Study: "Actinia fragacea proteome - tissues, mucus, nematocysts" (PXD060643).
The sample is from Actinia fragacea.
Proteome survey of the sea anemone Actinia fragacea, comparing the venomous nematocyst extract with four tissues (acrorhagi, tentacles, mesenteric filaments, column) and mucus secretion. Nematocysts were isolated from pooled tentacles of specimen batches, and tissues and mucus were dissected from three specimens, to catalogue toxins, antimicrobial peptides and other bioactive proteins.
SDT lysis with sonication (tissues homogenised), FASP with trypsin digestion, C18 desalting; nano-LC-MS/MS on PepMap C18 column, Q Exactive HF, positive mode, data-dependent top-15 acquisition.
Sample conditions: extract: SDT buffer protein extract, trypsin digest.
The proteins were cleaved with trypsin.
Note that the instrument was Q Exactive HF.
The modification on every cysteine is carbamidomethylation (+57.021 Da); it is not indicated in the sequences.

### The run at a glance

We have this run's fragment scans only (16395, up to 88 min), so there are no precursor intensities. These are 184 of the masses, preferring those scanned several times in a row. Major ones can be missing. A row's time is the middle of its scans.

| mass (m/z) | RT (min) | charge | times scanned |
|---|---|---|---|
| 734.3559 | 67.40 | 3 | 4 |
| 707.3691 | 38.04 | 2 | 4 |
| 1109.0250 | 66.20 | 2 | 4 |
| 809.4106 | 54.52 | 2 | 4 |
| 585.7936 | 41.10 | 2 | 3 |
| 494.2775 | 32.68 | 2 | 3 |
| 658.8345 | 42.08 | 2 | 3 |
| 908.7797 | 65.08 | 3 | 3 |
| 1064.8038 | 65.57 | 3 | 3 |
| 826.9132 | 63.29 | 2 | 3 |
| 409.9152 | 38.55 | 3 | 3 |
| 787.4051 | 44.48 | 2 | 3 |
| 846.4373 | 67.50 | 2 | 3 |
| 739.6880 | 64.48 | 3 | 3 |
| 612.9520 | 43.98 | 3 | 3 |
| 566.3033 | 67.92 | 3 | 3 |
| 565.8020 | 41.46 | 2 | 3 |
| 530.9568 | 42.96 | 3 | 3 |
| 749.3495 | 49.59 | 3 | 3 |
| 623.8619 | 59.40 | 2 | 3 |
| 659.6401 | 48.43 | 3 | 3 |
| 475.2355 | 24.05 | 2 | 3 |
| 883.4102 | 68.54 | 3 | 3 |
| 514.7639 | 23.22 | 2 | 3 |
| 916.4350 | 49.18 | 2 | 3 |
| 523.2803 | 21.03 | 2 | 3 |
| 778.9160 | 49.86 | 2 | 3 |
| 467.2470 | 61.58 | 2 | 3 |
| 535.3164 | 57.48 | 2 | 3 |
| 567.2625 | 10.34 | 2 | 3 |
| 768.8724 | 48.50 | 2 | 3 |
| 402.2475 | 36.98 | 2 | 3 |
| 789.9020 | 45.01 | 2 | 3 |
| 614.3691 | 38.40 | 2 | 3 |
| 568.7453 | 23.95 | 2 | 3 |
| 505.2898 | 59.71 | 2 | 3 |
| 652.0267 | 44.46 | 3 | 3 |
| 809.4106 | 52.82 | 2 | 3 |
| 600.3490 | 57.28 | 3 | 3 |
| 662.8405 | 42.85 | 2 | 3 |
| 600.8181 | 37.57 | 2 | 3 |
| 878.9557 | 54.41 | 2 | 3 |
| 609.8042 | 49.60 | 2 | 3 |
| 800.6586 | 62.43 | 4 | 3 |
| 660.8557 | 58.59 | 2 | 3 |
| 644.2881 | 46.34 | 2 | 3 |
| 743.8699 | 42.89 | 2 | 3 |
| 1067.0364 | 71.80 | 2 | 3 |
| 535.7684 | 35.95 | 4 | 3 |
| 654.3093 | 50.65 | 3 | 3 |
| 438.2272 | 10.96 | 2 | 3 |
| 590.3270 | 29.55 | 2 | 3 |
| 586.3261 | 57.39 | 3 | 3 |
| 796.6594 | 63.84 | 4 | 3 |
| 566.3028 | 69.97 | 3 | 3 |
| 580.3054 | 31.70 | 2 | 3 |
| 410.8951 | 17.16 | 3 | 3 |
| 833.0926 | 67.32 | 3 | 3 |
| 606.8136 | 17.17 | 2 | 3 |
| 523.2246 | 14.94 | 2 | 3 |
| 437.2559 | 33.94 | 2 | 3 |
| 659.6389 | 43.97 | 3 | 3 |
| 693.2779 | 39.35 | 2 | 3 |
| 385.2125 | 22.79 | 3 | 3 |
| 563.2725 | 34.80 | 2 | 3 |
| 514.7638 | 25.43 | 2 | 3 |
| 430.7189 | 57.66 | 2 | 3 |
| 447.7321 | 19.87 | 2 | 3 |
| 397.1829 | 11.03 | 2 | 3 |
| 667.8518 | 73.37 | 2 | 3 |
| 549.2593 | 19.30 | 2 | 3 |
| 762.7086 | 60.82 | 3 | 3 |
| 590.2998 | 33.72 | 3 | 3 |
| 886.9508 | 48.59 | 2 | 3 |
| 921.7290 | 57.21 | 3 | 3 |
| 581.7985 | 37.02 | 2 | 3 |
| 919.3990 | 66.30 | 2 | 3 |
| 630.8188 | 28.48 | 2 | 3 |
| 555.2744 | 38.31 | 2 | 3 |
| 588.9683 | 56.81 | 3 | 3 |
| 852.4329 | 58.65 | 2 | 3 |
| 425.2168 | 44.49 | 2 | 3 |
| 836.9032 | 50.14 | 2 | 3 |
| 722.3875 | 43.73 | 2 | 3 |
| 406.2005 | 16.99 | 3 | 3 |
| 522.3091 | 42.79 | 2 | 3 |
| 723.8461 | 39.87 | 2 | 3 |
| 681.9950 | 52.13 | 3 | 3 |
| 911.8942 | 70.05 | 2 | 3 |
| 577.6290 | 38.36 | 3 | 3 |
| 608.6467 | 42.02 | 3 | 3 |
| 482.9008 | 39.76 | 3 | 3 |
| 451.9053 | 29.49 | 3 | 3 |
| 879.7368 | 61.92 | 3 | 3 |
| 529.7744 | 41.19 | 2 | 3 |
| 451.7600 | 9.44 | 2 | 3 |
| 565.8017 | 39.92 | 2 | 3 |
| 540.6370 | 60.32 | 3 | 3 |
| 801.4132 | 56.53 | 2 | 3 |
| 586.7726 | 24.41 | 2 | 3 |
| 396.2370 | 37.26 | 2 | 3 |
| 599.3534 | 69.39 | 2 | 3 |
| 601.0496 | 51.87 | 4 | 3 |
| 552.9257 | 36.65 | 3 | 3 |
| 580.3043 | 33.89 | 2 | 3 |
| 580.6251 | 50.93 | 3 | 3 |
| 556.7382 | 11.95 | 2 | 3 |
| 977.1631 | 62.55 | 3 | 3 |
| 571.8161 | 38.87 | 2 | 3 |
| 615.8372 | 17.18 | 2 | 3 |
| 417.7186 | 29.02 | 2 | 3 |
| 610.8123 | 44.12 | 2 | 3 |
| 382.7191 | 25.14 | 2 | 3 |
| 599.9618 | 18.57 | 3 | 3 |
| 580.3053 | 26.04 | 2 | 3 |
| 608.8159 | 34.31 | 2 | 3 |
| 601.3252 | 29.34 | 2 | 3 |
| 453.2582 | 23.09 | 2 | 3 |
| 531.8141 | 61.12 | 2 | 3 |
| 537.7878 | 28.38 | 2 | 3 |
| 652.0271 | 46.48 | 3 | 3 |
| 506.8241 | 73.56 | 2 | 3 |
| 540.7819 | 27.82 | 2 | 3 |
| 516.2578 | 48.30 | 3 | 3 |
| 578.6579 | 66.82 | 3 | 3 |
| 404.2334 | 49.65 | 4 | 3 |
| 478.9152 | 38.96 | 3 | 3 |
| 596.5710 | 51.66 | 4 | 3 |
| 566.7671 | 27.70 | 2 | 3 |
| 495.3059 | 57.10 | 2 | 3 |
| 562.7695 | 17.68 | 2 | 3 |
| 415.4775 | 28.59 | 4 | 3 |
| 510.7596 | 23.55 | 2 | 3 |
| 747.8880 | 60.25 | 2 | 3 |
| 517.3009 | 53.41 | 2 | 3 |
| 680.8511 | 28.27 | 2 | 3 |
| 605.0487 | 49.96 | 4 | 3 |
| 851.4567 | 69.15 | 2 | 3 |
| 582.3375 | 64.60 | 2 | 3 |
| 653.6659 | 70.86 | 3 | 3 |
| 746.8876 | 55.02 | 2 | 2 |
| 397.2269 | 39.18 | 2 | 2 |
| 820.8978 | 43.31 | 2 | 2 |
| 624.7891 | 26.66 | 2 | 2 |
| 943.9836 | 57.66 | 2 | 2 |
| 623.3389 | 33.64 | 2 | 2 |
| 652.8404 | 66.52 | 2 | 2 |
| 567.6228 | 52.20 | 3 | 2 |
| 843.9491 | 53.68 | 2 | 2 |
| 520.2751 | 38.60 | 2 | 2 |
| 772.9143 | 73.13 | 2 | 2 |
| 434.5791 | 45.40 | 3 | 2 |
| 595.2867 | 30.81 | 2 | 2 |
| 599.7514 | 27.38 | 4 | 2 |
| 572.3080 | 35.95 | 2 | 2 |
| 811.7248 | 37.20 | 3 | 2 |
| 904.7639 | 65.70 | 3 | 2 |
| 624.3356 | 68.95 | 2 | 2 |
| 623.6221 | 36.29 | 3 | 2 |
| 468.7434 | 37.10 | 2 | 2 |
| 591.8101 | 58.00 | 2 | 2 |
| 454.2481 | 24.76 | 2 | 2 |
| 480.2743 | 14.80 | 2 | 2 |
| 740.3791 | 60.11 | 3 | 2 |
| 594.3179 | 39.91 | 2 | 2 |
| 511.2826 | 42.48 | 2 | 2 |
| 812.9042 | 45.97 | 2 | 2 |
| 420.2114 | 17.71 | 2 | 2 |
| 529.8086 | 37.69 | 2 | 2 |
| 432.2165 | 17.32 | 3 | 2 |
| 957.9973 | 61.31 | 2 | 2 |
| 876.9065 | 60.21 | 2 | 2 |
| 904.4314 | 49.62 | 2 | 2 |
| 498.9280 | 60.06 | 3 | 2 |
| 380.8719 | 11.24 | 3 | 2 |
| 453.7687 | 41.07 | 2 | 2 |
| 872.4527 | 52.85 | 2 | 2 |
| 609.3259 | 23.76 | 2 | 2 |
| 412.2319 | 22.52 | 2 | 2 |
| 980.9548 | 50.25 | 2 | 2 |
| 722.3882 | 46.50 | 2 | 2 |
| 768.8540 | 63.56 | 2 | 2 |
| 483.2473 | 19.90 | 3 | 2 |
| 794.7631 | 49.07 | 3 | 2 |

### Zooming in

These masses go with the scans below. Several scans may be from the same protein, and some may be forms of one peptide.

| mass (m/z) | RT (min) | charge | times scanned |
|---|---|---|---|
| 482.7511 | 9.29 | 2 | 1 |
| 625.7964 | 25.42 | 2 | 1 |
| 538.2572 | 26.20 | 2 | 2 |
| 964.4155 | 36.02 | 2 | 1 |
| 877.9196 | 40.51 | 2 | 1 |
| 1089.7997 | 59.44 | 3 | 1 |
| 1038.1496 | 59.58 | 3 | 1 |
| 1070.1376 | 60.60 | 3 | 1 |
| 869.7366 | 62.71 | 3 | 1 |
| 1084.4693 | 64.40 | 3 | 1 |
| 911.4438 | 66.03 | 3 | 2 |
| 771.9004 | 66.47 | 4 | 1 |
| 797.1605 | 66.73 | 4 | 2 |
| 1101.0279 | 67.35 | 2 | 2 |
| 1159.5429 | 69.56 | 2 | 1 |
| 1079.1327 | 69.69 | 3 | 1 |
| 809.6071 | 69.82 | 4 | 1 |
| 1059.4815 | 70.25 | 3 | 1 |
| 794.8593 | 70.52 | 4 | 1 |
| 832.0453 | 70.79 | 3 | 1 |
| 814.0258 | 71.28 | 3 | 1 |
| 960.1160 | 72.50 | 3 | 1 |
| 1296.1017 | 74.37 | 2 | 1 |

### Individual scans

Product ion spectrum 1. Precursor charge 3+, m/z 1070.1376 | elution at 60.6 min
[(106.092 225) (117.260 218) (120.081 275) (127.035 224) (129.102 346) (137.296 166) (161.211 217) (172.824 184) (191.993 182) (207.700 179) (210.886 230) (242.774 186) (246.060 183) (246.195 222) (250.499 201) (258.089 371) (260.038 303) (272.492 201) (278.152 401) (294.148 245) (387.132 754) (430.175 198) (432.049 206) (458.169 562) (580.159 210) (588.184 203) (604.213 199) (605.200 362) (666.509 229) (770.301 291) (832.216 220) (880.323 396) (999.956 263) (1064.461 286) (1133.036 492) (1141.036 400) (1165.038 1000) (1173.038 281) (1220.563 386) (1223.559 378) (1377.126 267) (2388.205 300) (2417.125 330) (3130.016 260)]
Assignments:
immonium F 120.081
y1-H2O 129.102
b2 258.089
y2 278.152
b3 387.132
a4 430.175
b4 458.169
b5 605.200
b7 880.323
precursor-NH3^3 1064.461
y21-CH4SO^2 1133.036
y21^2 1165.038
y22-NH3^2 1220.563
y10 1223.559
Likeliest peptide: CPEAM(+15.99)FQPSFLGM(+15.99)ESAGIHETTYNSIMK - fairly confident
Source protein: a variant or close relative of Actin, cytoplasmic-like (LOC116301916, A0A6P8IJM9, Actinia tenebrosa)

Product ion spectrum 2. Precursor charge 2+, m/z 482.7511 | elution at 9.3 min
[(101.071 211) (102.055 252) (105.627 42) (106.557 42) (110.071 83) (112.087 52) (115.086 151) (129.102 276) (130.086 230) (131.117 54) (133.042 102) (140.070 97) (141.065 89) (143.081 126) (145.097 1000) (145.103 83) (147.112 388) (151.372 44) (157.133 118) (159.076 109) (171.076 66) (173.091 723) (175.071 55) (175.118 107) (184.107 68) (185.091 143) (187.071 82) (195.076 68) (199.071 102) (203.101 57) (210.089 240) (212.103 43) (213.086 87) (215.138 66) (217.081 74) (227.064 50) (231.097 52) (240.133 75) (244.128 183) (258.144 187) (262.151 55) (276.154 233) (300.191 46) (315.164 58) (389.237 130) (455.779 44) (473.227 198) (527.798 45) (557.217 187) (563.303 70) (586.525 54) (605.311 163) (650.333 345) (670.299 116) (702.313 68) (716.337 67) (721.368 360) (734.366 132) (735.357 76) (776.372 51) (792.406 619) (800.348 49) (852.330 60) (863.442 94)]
Assignments:
immonium E 102.055
int. AA-CO 115.086
y1-H2O 129.102
y1-NH3 130.086
int. AS-H2O 141.065
int. AA 143.081
a2 145.097
y1 147.112
int. AS 159.076
b2 173.091
int. SS 175.071
b3 244.128
y2-H2O 258.144
y2 276.154
b4 315.164
y3 389.237
y5 563.303
y6 650.333
y7 721.368
y8 792.406
y9 863.442
Likeliest peptide: TAAASSSLEK - confident
Source protein: Actin, cytoplasmic-like (LOC116301916, A0A6P8IJM9, Actinia tenebrosa)

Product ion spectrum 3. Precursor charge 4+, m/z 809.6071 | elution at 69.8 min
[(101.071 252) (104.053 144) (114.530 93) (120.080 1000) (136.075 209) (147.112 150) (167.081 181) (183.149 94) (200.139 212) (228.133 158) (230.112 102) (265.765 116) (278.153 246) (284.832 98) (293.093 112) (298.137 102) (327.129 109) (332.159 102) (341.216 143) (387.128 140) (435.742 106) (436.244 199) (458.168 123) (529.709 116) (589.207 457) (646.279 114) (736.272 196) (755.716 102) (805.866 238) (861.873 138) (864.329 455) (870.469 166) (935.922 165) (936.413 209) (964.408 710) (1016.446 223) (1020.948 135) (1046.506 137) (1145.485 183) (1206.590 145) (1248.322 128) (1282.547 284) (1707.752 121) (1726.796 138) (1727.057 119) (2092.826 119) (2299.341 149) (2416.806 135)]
Assignments:
immonium Q 101.071
immonium M 104.053
immonium F 120.080
immonium Y 136.075
y1 147.112
y2 278.153
int. PEA 298.137
int. PSF 332.159
b3 387.128
b4 458.168
b5 589.207
b6 736.272
y14^2 805.866
y15-NH3^2 861.873
b7 864.329
y16^2 935.922
y17^2 964.408
y8 1016.446
y18^2 1020.948
y9 1145.485
y10 1282.547
Likeliest peptide: CPEAMFQPSFLGMESAGIHETCYNSIMK - confident
Source protein: Actin, cytoplasmic-like (LOC116301916, A0A6P8IJM9, Actinia tenebrosa)

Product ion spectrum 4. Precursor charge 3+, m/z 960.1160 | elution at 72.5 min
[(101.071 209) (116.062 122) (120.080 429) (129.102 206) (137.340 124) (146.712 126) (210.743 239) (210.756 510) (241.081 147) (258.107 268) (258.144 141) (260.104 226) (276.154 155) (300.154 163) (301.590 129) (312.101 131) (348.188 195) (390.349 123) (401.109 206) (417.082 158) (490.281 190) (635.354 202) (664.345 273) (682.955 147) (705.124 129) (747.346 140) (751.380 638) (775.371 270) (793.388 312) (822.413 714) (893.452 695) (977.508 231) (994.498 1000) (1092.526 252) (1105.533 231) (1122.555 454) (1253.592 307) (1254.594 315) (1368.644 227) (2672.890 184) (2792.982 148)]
Assignments:
immonium Q 101.071
immonium F 120.080
y1-H2O 129.102
int. EQ 258.107
b2 258.144
int. MQ 260.104
int. ALD 300.154
y4 490.281
y6 664.345
y14-NH3^2 747.346
y7 751.380
b6-H2O 775.371
b6 793.388
y8 822.413
y9 893.452
b8 977.508
y10 994.498
b9 1092.526
y11-NH3 1105.533
y11 1122.555
y12 1253.592
y12 isotope 1254.594
b11 1368.644
Likeliest peptide: EKLCYVALDFEQEMQTAASSSSLE(+14.02)K - tentative
Source protein: a variant or close relative of Actin, cytoplasmic-like (LOC116301916, A0A6P8IJM9, Actinia tenebrosa), if the peptide is right

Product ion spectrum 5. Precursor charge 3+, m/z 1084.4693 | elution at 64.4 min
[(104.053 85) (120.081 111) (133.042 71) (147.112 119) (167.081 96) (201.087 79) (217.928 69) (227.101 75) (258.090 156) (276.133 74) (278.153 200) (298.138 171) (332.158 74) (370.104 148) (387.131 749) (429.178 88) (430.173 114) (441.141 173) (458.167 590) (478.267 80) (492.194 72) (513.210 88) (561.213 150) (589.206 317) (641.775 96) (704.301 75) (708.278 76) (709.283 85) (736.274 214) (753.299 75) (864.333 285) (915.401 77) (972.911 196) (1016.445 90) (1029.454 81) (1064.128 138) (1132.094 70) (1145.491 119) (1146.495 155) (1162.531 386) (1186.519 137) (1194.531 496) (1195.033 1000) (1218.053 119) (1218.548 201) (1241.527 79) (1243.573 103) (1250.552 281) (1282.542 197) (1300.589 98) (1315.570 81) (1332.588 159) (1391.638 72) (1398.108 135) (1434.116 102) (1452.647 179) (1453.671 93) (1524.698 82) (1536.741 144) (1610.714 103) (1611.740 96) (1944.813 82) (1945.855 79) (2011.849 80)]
Against scan 3, the neutral mass is about 15.99 Da heavier. Recurring here: scan 3's b5, b6, b7, y1, y2, y8, y9 and y10.
Assignments:
immonium M 104.053
immonium F 120.081
a1 133.042
y1 147.112
int. EA 201.087
int. PE 227.101
b2 258.090
int. FQ 276.133
y2 278.153
int. PEA 298.138
int. PSF 332.158
b3 387.131
int. PEAM 429.178
a4 430.173
b4 458.167
y4 478.267
a5 561.213
b5 589.206
y10^2 641.775
int. PEAMFQ 704.301
a6 708.278
b6 736.274
b7 864.333
y7 915.401
y8 1016.445
y9 1145.491
y9 isotope 1146.495
y21-CH4SO^2 1162.531
y21^2 1194.531
y21^2 isotope 1195.033
y10 1282.542
y12 1452.647
y14 1610.714
Likeliest peptide: CPEAMFQPSFLGM(+15.99)ESAGIHETCYNSIMK - confident
Source protein: Actin, cytoplasmic-like (LOC116301916, A0A6P8IJM9, Actinia tenebrosa)

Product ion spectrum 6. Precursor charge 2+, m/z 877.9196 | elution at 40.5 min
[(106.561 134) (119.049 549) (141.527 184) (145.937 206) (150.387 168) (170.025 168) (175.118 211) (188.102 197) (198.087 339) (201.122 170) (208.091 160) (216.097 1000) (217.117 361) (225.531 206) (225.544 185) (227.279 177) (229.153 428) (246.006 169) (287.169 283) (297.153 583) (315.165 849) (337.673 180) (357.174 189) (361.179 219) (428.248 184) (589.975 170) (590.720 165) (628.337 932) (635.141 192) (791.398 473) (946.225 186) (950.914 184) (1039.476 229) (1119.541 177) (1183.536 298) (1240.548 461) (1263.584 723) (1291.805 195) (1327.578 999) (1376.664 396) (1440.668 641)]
Assignments:
y1 175.118
a2 188.102
b2-H2O 198.087
int. TV 201.122
b2 216.097
a3 287.169
b3-H2O 297.153
b3 315.165
int. GIAD 357.174
y3 361.179
b4 428.248
y6 628.337
y7 791.398
y9 1039.476
y11-CH4SO 1119.541
y11 1183.536
y12 1240.548
y13-CH4SO 1263.584
y13 1327.578
y14-CH4SO 1376.664
y14 1440.668
Likeliest peptide: NTVLSGGSTM(+15.99)YPGIADR - confident
Source protein: Actin, cytoplasmic-like (LOC116301916, A0A6P8IJM9, Actinia tenebrosa)

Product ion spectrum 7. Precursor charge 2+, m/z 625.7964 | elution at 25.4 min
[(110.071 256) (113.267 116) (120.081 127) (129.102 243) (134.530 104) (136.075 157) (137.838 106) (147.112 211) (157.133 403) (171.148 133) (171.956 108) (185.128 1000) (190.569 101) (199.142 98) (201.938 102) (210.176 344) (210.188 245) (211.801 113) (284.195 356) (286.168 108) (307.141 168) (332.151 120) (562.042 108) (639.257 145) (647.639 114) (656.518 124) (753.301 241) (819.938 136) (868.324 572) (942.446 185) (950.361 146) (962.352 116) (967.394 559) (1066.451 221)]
Assignments:
y1-H2O 129.102
y1 147.112
a2 157.133
int. VV-CO 171.148
b2 185.128
int. VV 199.142
b3 284.195
y2 307.141
y6 639.257
y7 753.301
y8 868.324
y9-NH3 950.361
y9 967.394
y10 1066.451
Likeliest peptide: ALVVDNGSGMCK - confident
Source protein: Actin, cytoplasmic-like (LOC116301916, A0A6P8IJM9, Actinia tenebrosa)

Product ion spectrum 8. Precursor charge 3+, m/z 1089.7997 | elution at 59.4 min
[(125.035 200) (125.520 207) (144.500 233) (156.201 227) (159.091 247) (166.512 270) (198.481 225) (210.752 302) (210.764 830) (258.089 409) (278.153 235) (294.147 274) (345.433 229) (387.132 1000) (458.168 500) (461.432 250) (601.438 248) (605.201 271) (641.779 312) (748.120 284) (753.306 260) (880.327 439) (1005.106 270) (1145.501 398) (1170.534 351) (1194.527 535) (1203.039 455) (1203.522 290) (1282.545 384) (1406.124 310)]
Relative to scan 5, this peptide measures about 15.99 Da heavier. Shared peaks include that scan's b2, b3, b4, y2, y9, y10, y10^2 and y21^2. Moved by the same mass: that scan's b5 to 605.201, b7 to 880.327.
Assignments:
b2 258.089
y2 278.153
b3 387.132
b4 458.168
b5 605.201
y10^2 641.779
b7 880.327
y9 1145.501
y21^2 1194.527
y10 1282.545
Likeliest peptide: CPEAM(+15.99)FQPSFLGM(+15.99)ESAGIHETCYNSIMK - fairly confident
Source protein: Actin, cytoplasmic-like (LOC116301916, A0A6P8IJM9, Actinia tenebrosa)

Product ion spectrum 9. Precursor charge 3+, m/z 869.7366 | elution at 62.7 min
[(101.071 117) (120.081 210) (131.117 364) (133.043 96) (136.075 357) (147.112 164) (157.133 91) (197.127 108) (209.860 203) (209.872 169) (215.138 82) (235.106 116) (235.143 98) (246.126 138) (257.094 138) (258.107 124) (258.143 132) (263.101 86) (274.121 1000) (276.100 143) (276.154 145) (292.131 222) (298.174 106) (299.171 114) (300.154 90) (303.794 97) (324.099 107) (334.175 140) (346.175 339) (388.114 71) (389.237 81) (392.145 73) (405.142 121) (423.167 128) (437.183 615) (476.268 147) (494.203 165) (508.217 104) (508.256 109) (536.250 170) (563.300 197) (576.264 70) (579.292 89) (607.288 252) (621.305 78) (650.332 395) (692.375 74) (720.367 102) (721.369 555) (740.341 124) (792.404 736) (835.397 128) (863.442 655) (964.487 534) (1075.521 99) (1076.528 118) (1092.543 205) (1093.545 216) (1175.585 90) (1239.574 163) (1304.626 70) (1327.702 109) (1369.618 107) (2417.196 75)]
Against scan 2, the neutral mass is about 1642.70 Da heavier. The peaks in common include scan 2's y1, y2, y3, y5, y6, y7, y8 and y9.
Assignments:
immonium Q 101.071
immonium F 120.081
immonium C(cam) 133.043
immonium Y 136.075
y1 147.112
int. DF-CO 235.106
a2 246.126
int. EQ 258.107
y2-H2O 258.143
int. DF 263.101
b2 274.121
int. M(+15.99)Q 276.100
y2 276.154
int. ALD 300.154
int. CY 324.099
int. YVA 334.175
y3 389.237
int. DFE 392.145
int. QEM(+15.99) 405.142
int. CYV 423.167
b3 437.183
y4 476.268
int. CYVA 494.203
a4 508.256
b4 536.250
y5 563.300
a5 579.292
b5 607.288
y6 650.332
a6 692.375
b6 720.367
y7 721.369
y8 792.404
b7 835.397
y9 863.442
y10 964.487
y11-NH3 1075.521
y11-NH3 isotope 1076.528
y11 1092.543
y11 isotope 1093.545
y12-CH4SO 1175.585
b10 1239.574
y13-CH4SO 1304.626
Likeliest peptide: LCYVALDFEQEM(+15.99)QTAAASSSLEK - confident
Source protein: Actin, cytoplasmic-like (LOC116301916, A0A6P8IJM9, Actinia tenebrosa)

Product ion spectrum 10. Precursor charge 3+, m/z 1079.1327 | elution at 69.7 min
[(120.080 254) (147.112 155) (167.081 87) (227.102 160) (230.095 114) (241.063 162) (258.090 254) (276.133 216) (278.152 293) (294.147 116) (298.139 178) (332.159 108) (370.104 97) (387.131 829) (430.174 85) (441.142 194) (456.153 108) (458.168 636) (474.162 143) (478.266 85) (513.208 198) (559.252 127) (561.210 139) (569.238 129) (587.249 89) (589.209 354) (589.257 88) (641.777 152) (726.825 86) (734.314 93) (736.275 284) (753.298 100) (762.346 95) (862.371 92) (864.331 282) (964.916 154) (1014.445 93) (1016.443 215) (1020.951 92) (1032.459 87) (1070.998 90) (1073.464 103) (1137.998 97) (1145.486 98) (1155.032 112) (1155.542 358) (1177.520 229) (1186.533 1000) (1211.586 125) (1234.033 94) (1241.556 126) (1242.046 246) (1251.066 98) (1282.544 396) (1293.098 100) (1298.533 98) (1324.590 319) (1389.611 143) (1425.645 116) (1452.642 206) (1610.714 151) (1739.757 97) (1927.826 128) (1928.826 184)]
Same neutral mass as scan 3, in a different charge state and at about the same time. Recurring here: scan 3's b6, b7, y1, y2, y8, y9, y10 and y18^2.
Assignments:
immonium F 120.080
y1 147.112
int. PE 227.102
a2 230.095
b2 258.090
int. FQ 276.133
y2 278.152
int. PEA 298.139
int. PSF 332.159
b3 387.131
a4 430.174
b4 458.168
y4 478.266
a5 561.210
b5 589.209
y10^2 641.777
y12^2 726.825
b6 736.275
y13^2 762.346
b7 864.331
y8 1016.443
y18^2 1020.951
precursor-NH3^3 1073.464
y20^2 1137.998
y9 1145.486
y21-H2O^2 1177.520
y21^2 1186.533
y22-H2O^2 1241.556
y22-NH3^2 1242.046
y10 1282.544
y24^2 1389.611
y12 1452.642
y14 1610.714
y15 1739.757
y17 1927.826
y17 isotope 1928.826
Likeliest peptide: CPEAMFQPSFLGMESAGIHETCYNSIMK - fairly confident
Source protein: Actin, cytoplasmic-like (LOC116301916, A0A6P8IJM9, Actinia tenebrosa)

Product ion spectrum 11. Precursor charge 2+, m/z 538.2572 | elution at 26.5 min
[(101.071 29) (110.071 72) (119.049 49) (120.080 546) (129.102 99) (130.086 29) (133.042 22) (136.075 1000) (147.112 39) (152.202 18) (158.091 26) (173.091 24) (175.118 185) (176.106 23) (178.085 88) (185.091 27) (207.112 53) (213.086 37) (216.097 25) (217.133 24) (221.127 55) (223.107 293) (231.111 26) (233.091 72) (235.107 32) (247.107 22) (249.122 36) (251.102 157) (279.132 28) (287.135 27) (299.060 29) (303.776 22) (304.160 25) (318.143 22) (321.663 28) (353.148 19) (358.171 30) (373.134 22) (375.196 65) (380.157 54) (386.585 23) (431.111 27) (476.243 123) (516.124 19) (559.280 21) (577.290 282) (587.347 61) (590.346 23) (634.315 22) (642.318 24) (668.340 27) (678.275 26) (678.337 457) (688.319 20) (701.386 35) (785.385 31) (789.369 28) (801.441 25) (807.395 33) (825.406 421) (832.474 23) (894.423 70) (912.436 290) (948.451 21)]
Assignments:
immonium F 120.080
immonium Y 136.075
y1-NH3 158.091
int. TA 173.091
y1 175.118
int. SF-CO 207.112
int. FT-CO 221.127
a2 223.107
int. FT-H2O 231.111
b2-H2O 233.091
int. SF 235.107
int. FT 249.122
b2 251.102
y2-NH3 287.135
y2 304.160
y3-NH3 358.171
y3 375.196
b3-H2O 380.157
y4 476.243
y5-H2O 559.280
y5 577.290
y6 678.337
y7-H2O 807.395
y7 825.406
y8-H2O 894.423
y8 912.436
Likeliest peptide: YSFTTTAER - confident
Source protein: Actin, cytoplasmic-like (LOC116301916, A0A6P8IJM9, Actinia tenebrosa)

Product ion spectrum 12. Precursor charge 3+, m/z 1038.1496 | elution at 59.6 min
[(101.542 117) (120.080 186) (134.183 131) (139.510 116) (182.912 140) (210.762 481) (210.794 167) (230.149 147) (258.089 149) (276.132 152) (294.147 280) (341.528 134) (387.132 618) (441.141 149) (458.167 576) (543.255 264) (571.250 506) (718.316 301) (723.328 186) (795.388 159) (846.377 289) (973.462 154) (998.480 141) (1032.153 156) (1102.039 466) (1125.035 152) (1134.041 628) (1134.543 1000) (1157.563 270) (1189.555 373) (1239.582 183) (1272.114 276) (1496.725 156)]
Assignments:
immonium F 120.080
y2-CH4SO 230.149
b2 258.089
int. FQ 276.132
y2 294.147
b3 387.132
b4 458.167
a5 543.255
b5 571.250
b6 718.316
b7 846.377
y8 973.462
y18^2 998.480
precursor-H2O^3 1032.153
y21-CH4SO^2 1102.039
y21-H2O^2 1125.035
y21^2 1134.041
y21^2 isotope 1134.543
y22-NH3^2 1189.555
Likeliest peptide: CPEALFQPSSLGLESSGIHETTYNSIM(+15.99)K - fairly confident
Source protein: a variant or close relative of Actin, cytoplasmic-like (LOC116301916, A0A6P8IJM9, Actinia tenebrosa)

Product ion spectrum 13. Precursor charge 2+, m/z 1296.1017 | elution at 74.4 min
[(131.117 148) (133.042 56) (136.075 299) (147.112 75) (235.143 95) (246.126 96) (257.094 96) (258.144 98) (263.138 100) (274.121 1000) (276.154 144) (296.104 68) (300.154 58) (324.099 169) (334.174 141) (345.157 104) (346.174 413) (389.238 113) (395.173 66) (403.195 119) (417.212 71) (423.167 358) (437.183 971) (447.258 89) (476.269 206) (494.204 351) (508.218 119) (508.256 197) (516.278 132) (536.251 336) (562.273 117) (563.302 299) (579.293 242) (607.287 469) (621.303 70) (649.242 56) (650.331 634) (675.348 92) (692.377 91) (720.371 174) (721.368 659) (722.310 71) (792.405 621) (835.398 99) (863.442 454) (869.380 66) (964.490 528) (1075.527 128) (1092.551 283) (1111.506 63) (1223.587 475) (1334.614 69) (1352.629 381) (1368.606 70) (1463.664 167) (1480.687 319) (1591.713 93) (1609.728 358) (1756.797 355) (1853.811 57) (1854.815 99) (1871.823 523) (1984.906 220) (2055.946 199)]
Compared with scan 9, this peptide measures about 16.00 Da lighter. Shared peaks include that scan's y4, y5, y6, y7, y8, y9, y10 and y11.
Assignments:
immonium C(cam) 133.042
immonium Y 136.075
y1 147.112
int. YV-CO 235.143
a2 246.126
y2-H2O 258.144
int. YV 263.138
b2 274.121
y2 276.154
int. CY-CO 296.104
int. ALD 300.154
int. CY 324.099
int. YVA 334.174
y3 389.238
int. CYV 423.167
b3 437.183
int. YVAL 447.258
y4 476.269
int. CYVA 494.204
a4 508.256
b4 536.251
y5 563.302
a5 579.293
b5 607.287
y6 650.331
a6 692.377
b6 720.371
y7 721.368
y8 792.405
b7 835.398
y9 863.442
y10 964.490
y11-NH3 1075.527
y11 1092.551
b9 1111.506
y12 1223.587
y13-H2O 1334.614
y13 1352.629
b11 1368.606
y14-NH3 1463.664
y14 1480.687
y15-H2O 1591.713
y15 1609.728
y16 1756.797
b16-NH3 1853.811
b16-NH3 isotope 1854.815
y17 1871.823
y18 1984.906
y19 2055.946
Likeliest peptide: LCYVALDFEQEMQTAAASSSLEK - confident
Source protein: Actin, cytoplasmic-like (LOC116301916, A0A6P8IJM9, Actinia tenebrosa)

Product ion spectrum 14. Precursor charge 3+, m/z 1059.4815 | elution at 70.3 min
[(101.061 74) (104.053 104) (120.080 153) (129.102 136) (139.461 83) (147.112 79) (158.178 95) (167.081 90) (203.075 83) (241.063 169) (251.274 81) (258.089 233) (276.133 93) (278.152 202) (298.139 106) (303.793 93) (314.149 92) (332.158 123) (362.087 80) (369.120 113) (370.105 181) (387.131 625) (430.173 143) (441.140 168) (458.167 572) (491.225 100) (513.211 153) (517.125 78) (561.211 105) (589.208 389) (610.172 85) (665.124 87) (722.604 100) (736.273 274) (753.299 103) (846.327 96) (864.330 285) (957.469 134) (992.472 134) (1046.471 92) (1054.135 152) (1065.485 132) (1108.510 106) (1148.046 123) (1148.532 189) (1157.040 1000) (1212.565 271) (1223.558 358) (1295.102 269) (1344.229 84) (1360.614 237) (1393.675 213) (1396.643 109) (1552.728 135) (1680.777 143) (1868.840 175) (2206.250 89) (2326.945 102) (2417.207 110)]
Against scan 1, the neutral mass is about 31.97 Da lighter. The peaks in common include scan 1's b2, b3, b4, y2 and y10.
Assignments:
immonium M 104.053
immonium F 120.080
y1-H2O 129.102
y1 147.112
b2 258.089
int. FQ 276.133
y2 278.152
int. PEA 298.139
int. PSF-H2O 314.149
int. PSF 332.158
b3-H2O 369.120
b3 387.131
a4 430.173
b4 458.167
a5 561.211
b5 589.208
b6 736.273
b7-H2O 846.327
b7 864.330
y8 957.469
y20^2 1108.510
y21-H2O^2 1148.046
y21-NH3^2 1148.532
y21^2 1157.040
y22-NH3^2 1212.565
y10 1223.558
y12 1393.675
y15 1680.777
y17 1868.840
Likeliest peptide: CPEAMFQPSFLGMESAGIHETTYNSIMK - confident
Source protein: a variant or close relative of Actin, cytoplasmic-like (LOC116301916, A0A6P8IJM9, Actinia tenebrosa)

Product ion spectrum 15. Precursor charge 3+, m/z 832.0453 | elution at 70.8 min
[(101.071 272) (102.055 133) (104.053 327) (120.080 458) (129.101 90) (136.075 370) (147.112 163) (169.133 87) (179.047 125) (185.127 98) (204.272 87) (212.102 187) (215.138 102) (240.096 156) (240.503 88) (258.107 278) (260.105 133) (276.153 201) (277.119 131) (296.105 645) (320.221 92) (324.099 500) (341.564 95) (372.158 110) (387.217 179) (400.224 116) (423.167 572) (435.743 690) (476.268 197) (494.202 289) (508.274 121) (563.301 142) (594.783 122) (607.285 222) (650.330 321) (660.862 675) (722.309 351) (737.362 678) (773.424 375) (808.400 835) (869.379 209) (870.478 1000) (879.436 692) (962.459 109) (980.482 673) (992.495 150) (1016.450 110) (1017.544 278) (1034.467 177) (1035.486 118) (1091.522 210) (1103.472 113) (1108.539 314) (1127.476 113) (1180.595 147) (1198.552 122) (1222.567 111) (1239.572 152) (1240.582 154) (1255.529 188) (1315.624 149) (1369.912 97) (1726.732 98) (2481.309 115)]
Assignments:
immonium Q 101.071
immonium E 102.055
immonium M 104.053
immonium F 120.080
y1-H2O 129.101
immonium Y 136.075
y1 147.112
int. AL 185.127
int. EQ-H2O 240.096
int. EQ 258.107
int. MQ 260.105
y2 276.153
a2 296.105
b2 324.099
b3 423.167
y4 476.268
b4 494.202
y5 563.301
b5 607.285
y6 650.330
b6 722.309
y7 737.362
y8 808.400
b7 869.379
y9 879.436
y10 980.482
y11-NH3 1091.522
y11 1108.539
y12 1239.572
y12 isotope 1240.582
b10 1255.529
Likeliest peptide: CYVALDFEQEMQTAASSSSLEK - confident
Source protein: a variant or close relative of Actin, cytoplasmic-like (LOC116301916, A0A6P8IJM9, Actinia tenebrosa)

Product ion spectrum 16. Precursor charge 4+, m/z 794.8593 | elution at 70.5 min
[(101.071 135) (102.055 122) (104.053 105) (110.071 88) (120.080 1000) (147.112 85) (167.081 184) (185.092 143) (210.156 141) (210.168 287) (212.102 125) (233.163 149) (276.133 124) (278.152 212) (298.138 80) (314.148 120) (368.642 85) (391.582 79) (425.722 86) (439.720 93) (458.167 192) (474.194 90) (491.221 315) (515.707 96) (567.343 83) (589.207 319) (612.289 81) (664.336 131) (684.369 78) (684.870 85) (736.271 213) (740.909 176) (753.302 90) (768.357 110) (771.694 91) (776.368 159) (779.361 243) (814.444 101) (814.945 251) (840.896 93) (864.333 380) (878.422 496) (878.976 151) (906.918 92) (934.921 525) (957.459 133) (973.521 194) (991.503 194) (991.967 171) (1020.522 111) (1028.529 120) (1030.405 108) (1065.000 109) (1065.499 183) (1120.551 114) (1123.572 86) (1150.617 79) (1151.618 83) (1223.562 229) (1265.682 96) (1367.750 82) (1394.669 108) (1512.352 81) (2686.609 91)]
Same neutral mass as scan 14, in a different charge state and at about the same time. Shared peaks include that scan's b4, b5, b6, b7, y1, y2, y8 and y10.
Assignments:
immonium Q 101.071
immonium E 102.055
immonium M 104.053
immonium H 110.071
immonium F 120.080
y1 147.112
y2 278.152
int. PEA 298.138
b4 458.167
b5 589.207
y10^2 612.289
b6 736.271
y21^3 771.694
y14^2 776.368
y15^2 840.896
b7 864.333
y17^2 934.921
y8 957.459
b9-H2O 1030.405
y19^2 1065.000
y19^2 isotope 1065.499
y10 1223.562
Likeliest peptide: CPEAMFQPSFLGMESAGIHETTYNSIMK - fairly confident
Source protein: a variant or close relative of Actin, cytoplasmic-like (LOC116301916, A0A6P8IJM9, Actinia tenebrosa)

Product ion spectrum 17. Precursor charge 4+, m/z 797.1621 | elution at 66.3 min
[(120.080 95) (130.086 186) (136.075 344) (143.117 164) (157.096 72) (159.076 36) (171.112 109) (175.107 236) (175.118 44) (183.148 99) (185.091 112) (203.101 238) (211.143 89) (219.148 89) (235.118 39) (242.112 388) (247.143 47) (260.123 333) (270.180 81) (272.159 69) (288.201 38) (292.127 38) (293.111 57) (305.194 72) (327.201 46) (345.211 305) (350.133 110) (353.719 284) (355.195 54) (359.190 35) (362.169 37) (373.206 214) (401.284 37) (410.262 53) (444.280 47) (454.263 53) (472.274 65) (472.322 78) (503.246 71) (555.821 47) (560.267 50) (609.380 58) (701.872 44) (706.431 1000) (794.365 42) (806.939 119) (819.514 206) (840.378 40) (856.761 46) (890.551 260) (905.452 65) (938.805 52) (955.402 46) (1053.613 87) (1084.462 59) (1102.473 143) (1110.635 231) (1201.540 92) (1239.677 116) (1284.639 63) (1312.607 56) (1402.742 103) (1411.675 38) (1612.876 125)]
Assignments:
immonium F 120.080
immonium Y 136.075
int. GI-CO 143.117
int. GV 157.096
int. TG 159.076
int. GI 171.112
a2 175.107
y1 175.118
int. PI-CO 183.148
b2-H2O 185.091
b2 203.101
int. PI 211.143
int. VF-CO 219.148
int. PH 235.118
b3-H2O 242.112
int. VF 247.143
b3 260.123
int. GIV 270.180
int. TGI 272.159
y2 288.201
int. GYA 292.127
int. YE 293.111
y5^2 305.194
a4 345.211
int. FDS 350.133
y6^2 353.719
b4-H2O 355.195
int. VFD 362.169
b4 373.206
y3 401.284
y7^2 410.262
a5 444.280
b5-H2O 454.263
b5 472.274
y4 472.322
int. PIYE 503.246
y10^2 555.821
int. PIYEG 560.267
y5 609.380
y12^2 701.872
y6 706.431
y14^2 806.939
y7 819.514
y8 890.551
y9 1053.613
y10 1110.635
y11 1239.677
y12 1402.742
y14 1612.876
Likeliest peptide: TTGIVFDSGDGVSHTVPIYEGYALPHAILR - confident
Source protein: Actin, cytoplasmic-like (LOC116301916, A0A6P8IJM9, Actinia tenebrosa)

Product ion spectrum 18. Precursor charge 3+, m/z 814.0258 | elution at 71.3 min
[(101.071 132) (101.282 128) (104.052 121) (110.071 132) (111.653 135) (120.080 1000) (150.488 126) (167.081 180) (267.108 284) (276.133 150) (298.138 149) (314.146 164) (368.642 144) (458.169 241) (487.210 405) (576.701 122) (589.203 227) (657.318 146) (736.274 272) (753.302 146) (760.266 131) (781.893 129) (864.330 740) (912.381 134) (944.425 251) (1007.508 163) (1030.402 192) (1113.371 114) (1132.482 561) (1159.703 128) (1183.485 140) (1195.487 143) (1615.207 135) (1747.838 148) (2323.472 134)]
Against scan 16, this peptide measures about 736.35 Da lighter. Shared peaks include that scan's b4, b5, b6 and b7. Moved by the same mass: that scan's y10 to 487.210 (y4 here).
Assignments:
immonium Q 101.071
immonium M 104.052
immonium H 110.071
immonium F 120.080
int. HE 267.108
int. FQ 276.133
int. PEA 298.138
b4 458.169
y4 487.210
b5 589.203
y6 657.318
b6 736.274
b7 864.330
y9 944.425
b9-H2O 1030.402
y11 1132.482
b10 1195.487
Likeliest peptide: CPEAMFQPSFLGMESAGIHETT - fairly confident
Source protein: a variant or close relative of Actin, cytoplasmic-like (LOC116301916, A0A6P8IJM9, Actinia tenebrosa)

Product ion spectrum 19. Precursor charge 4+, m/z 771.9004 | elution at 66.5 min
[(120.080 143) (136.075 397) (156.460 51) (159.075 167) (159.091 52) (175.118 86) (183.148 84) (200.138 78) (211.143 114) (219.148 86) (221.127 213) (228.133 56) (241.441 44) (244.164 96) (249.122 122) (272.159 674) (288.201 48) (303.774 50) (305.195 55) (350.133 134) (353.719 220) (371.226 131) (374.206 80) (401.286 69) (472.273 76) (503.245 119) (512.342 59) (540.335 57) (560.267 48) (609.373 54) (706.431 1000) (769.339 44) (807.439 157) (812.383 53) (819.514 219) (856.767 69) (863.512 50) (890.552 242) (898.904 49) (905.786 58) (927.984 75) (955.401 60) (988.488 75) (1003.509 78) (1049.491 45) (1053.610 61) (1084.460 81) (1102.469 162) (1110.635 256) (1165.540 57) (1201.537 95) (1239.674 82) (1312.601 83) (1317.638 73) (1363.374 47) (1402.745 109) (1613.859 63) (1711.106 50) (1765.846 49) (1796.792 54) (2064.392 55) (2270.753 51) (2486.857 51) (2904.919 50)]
Against scan 17, the neutral mass is about 101.05 Da lighter. Recurring here: scan 17's y6, y6^2, y7, y8, y9, y10, y11 and y12. Shifted by that mass: that scan's b3 to 159.075 (b2 here), b4 to 272.159 (b3 here), b5 to 371.226 (b4 here).
Assignments:
immonium F 120.080
immonium Y 136.075
b2 159.075
y1 175.118
int. PI-CO 183.148
int. PI 211.143
a3 244.164
b3 272.159
y2 288.201
y5^2 305.195
int. FDS 350.133
y6^2 353.719
b4 371.226
int. PIY 374.206
y3 401.286
int. PIYE 503.245
int. PIYEG 560.267
y5 609.373
y6 706.431
y7 819.514
y8 890.552
y9 1053.610
y10 1110.635
y11 1239.674
y12 1402.745
Likeliest peptide: TGIVFDSGDGVSHTVPIYEGYALPHAILR - confident
Source protein: Actin, cytoplasmic-like (LOC116301916, A0A6P8IJM9, Actinia tenebrosa)

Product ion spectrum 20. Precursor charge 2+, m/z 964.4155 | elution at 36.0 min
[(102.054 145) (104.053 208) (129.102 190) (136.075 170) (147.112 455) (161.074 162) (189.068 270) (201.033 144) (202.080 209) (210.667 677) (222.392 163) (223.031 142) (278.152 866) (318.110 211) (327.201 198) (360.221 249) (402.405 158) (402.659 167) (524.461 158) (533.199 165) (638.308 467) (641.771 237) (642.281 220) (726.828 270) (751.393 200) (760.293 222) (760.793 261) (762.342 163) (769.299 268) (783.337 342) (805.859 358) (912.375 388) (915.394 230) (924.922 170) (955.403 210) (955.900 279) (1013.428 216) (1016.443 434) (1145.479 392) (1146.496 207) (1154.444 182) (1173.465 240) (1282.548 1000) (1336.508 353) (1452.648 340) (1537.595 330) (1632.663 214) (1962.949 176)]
Relative to scan 10, the neutral mass is about 1307.56 Da lighter. The peaks in common include scan 10's y2, y8, y9, y10, y10^2, y12, y12^2 and y13^2.
Assignments:
immonium E 102.054
immonium M 104.053
y1-H2O 129.102
immonium Y 136.075
y1 147.112
a2 161.074
b2 189.068
int. NS 202.080
y2 278.152
b3 318.110
b6 533.199
y10^2 641.771
y12^2 726.828
b14-H2O^2 760.293
b14-NH3^2 760.793
y13^2 762.342
b14^2 769.299
b8 783.337
y14^2 805.859
b9 912.375
y7 915.394
precursor-H2O^2 955.403
precursor-NH3^2 955.900
b10 1013.428
y8 1016.443
y9 1145.479
b11 1173.465
y10 1282.548
b12 1336.508
y12 1452.648
b14 1537.595
b15-H2O 1632.663
Likeliest peptide: GMESAGIHETCYNSIMK - fairly confident
Source protein: Actin, cytoplasmic-like (LOC116301916, A0A6P8IJM9, Actinia tenebrosa)

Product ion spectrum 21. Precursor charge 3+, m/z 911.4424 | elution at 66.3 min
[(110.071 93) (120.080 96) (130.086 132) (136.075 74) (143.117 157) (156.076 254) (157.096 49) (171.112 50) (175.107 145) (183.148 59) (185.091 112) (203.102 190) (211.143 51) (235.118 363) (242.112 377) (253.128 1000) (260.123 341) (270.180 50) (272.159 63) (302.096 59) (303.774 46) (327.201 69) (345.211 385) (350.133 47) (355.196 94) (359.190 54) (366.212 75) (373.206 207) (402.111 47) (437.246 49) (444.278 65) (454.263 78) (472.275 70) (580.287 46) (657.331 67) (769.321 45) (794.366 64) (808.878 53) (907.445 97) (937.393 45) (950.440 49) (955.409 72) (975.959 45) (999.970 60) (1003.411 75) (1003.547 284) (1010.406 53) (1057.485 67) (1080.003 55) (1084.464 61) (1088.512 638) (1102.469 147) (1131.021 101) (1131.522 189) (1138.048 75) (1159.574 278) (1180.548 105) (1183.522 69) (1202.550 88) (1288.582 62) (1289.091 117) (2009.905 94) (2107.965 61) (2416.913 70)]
Compared with scan 17, this peptide measures about 453.31 Da lighter. Recurring here: that scan's b2, b3, b4 and b5. Shifted by that mass, divided by the ion's charge: that scan's y8 to 437.246 (y4 here), y10 to 657.331 (y6 here), y14 to 1159.574 (y10 here), y14^2 to 580.287 (y10^2 here).
Assignments:
immonium H 110.071
immonium F 120.080
immonium Y 136.075
int. GI-CO 143.117
y1 156.076
int. GV 157.096
int. GI 171.112
a2 175.107
int. PI-CO 183.148
b2-H2O 185.091
b2 203.102
int. PI 211.143
y2-H2O 235.118
b3-H2O 242.112
y2 253.128
b3 260.123
int. GIV 270.180
int. TGI 272.159
a4 345.211
int. FDS 350.133
b4-H2O 355.196
y3 366.212
b4 373.206
y4 437.246
a5 444.278
b5-H2O 454.263
b5 472.275
y10^2 580.287
y6 657.331
y19^2 999.970
y20^2 1057.485
y21^2 1131.021
b12-H2O 1131.522
y10 1159.574
y22^2 1180.548
Likeliest peptide: TTGIVFDSGDGVSHTVPIYEGYALPH - fairly confident
Source protein: Actin, cytoplasmic-like (LOC116301916, A0A6P8IJM9, Actinia tenebrosa)

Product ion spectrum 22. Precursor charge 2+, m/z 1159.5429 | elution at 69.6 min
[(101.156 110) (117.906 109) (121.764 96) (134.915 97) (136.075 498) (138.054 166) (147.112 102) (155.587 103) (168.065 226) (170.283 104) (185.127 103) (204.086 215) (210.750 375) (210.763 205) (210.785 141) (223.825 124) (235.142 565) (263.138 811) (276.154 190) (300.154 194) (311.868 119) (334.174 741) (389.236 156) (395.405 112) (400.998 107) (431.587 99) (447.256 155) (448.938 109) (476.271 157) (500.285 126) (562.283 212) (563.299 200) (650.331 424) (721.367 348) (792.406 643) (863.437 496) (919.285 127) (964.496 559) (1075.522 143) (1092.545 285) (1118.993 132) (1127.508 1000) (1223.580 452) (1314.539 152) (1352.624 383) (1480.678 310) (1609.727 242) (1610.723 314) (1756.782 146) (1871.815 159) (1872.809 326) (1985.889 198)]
Compared with scan 13, this peptide measures about 273.12 Da lighter. Shared peaks include that scan's y10, y11, y12, y13, y14, y15, y16 and y17. Moved by the same mass: scan 13's b4 to 263.138 (b2 here), b5 to 334.174 (b3 here), b6 to 447.256 (b4 here), b7 to 562.283 (b5 here).
Assignments:
immonium Y 136.075
y1 147.112
int. AL 185.127
a2 235.142
b2 263.138
y2 276.154
int. ALD 300.154
b3 334.174
y3 389.236
b4 447.256
y4 476.271
b5 562.283
y5 563.299
y6 650.331
y7 721.367
y8 792.406
y9 863.437
y10 964.496
y11-NH3 1075.522
y11 1092.545
y12 1223.580
y13 1352.624
y14 1480.678
y15 1609.727
y15 isotope 1610.723
y16 1756.782
y17 1871.815
y17 isotope 1872.809
Likeliest peptide: YVALDFEQEMQTAAASSSLEK - confident
Source protein: Actin, cytoplasmic-like (LOC116301916, A0A6P8IJM9, Actinia tenebrosa)

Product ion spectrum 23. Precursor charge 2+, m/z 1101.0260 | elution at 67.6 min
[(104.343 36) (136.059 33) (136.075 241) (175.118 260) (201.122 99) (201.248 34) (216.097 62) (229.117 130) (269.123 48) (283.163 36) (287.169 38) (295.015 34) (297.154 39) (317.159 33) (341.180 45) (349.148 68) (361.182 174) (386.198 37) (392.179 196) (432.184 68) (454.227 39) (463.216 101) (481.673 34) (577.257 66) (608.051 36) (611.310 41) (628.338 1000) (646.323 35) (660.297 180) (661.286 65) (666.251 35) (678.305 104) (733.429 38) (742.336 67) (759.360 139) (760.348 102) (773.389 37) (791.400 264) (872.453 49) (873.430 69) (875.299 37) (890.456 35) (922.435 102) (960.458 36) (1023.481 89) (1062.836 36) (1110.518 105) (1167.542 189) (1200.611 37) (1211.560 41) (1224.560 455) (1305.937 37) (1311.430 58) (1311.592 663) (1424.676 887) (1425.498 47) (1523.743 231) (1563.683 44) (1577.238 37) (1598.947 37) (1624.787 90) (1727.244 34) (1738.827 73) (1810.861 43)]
Relative to scan 6, this peptide measures about 446.21 Da heavier. Shared peaks include that scan's y1, y3, y6 and y7.
Assignments:
immonium Y 136.075
y1 175.118
a2 201.122
int. NT 216.097
b2 229.117
int. YAN 349.148
y3 361.182
int. ANTV 386.198
b3 392.179
int. PGIAD 454.227
b4 463.216
b5 577.257
y6-NH3 611.310
y6 628.338
b6-H2O 660.297
b6 678.305
b7-H2O 759.360
b7-NH3 760.348
y7-H2O 773.389
y7 791.400
b8-H2O 872.453
b8-NH3 873.430
b8 890.456
y8 922.435
b9-NH3 960.458
y9 1023.481
y10 1110.518
y11 1167.542
y12 1224.560
y13 1311.592
y14 1424.676
y15 1523.743
y16 1624.787
y17 1738.827
Likeliest peptide: DLYANTVLSGGSTMYPGIADR - confident
Source protein: Actin, cytoplasmic-like (LOC116301916, A0A6P8IJM9, Actinia tenebrosa)

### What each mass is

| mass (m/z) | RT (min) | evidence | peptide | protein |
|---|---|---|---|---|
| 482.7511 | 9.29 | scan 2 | TAAASSSLEK | Actin, cytoplasmic-like (A0A6P8IJM9) |
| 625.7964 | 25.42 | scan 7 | ALVVDNGSGMCK | Actin, cytoplasmic-like (A0A6P8IJM9) |
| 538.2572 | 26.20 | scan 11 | YSFTTTAER | Actin, cytoplasmic-like (A0A6P8IJM9) |
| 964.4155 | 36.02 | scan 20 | GMESAGIHETCYNSIMK | Actin, cytoplasmic-like (A0A6P8IJM9) |
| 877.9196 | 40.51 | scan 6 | NTVLSGGSTM(+15.99)YPGIADR | Actin, cytoplasmic-like (A0A6P8IJM9) |
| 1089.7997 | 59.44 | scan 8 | CPEAM(+15.99)FQPSFLGM(+15.99)ESAGIHETCYNSIMK | Actin, cytoplasmic-like (A0A6P8IJM9) |
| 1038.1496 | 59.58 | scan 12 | CPEALFQPSSLGLESSGIHETTYNSIM(+15.99)K | a variant or close relative of Actin, cytoplasmic-like (A0A6P8IJM9) |
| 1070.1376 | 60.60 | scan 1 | CPEAM(+15.99)FQPSFLGM(+15.99)ESAGIHETTYNSIMK | a variant or close relative of Actin, cytoplasmic-like (A0A6P8IJM9) |
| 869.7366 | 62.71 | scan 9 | LCYVALDFEQEM(+15.99)QTAAASSSLEK | Actin, cytoplasmic-like (A0A6P8IJM9) |
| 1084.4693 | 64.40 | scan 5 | CPEAMFQPSFLGM(+15.99)ESAGIHETCYNSIMK | Actin, cytoplasmic-like (A0A6P8IJM9) |
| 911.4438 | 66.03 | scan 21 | TTGIVFDSGDGVSHTVPIYEGYALPH | Actin, cytoplasmic-like (A0A6P8IJM9) |
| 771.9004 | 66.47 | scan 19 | TGIVFDSGDGVSHTVPIYEGYALPHAILR | Actin, cytoplasmic-like (A0A6P8IJM9) |
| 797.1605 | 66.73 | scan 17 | TTGIVFDSGDGVSHTVPIYEGYALPHAILR | Actin, cytoplasmic-like (A0A6P8IJM9) |
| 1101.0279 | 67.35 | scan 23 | DLYANTVLSGGSTMYPGIADR | Actin, cytoplasmic-like (A0A6P8IJM9) |
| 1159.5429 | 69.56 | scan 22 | YVALDFEQEMQTAAASSSLEK | Actin, cytoplasmic-like (A0A6P8IJM9) |
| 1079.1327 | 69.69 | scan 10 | CPEAMFQPSFLGMESAGIHETCYNSIMK | Actin, cytoplasmic-like (A0A6P8IJM9) |
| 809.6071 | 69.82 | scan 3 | CPEAMFQPSFLGMESAGIHETCYNSIMK | Actin, cytoplasmic-like (A0A6P8IJM9) |
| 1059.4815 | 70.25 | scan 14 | CPEAMFQPSFLGMESAGIHETTYNSIMK | a variant or close relative of Actin, cytoplasmic-like (A0A6P8IJM9) |
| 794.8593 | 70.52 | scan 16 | CPEAMFQPSFLGMESAGIHETTYNSIMK | a variant or close relative of Actin, cytoplasmic-like (A0A6P8IJM9) |
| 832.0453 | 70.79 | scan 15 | CYVALDFEQEMQTAASSSSLEK | a variant or close relative of Actin, cytoplasmic-like (A0A6P8IJM9) |
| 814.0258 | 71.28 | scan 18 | CPEAMFQPSFLGMESAGIHETT | a variant or close relative of Actin, cytoplasmic-like (A0A6P8IJM9) |
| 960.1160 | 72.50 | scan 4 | EKLCYVALDFEQEMQTAASSSSLE(+14.02)K (uncertain) | a variant or close relative of Actin, cytoplasmic-like (A0A6P8IJM9), if the peptide is right |
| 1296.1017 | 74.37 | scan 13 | LCYVALDFEQEMQTAAASSSLEK | Actin, cytoplasmic-like (A0A6P8IJM9) |

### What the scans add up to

- Scans 1, 2, 3, 5, 6, 7, 8, 9, 10, 11, 12, 13, 14, 15, 16, 17, 18, 19, 20, 21, 22 and 23: 16 peptides of Actin, cytoplasmic-like (LOC116301916, A0A6P8IJM9, Actinia tenebrosa) or of its close relatives. Scan 4 may belong here too.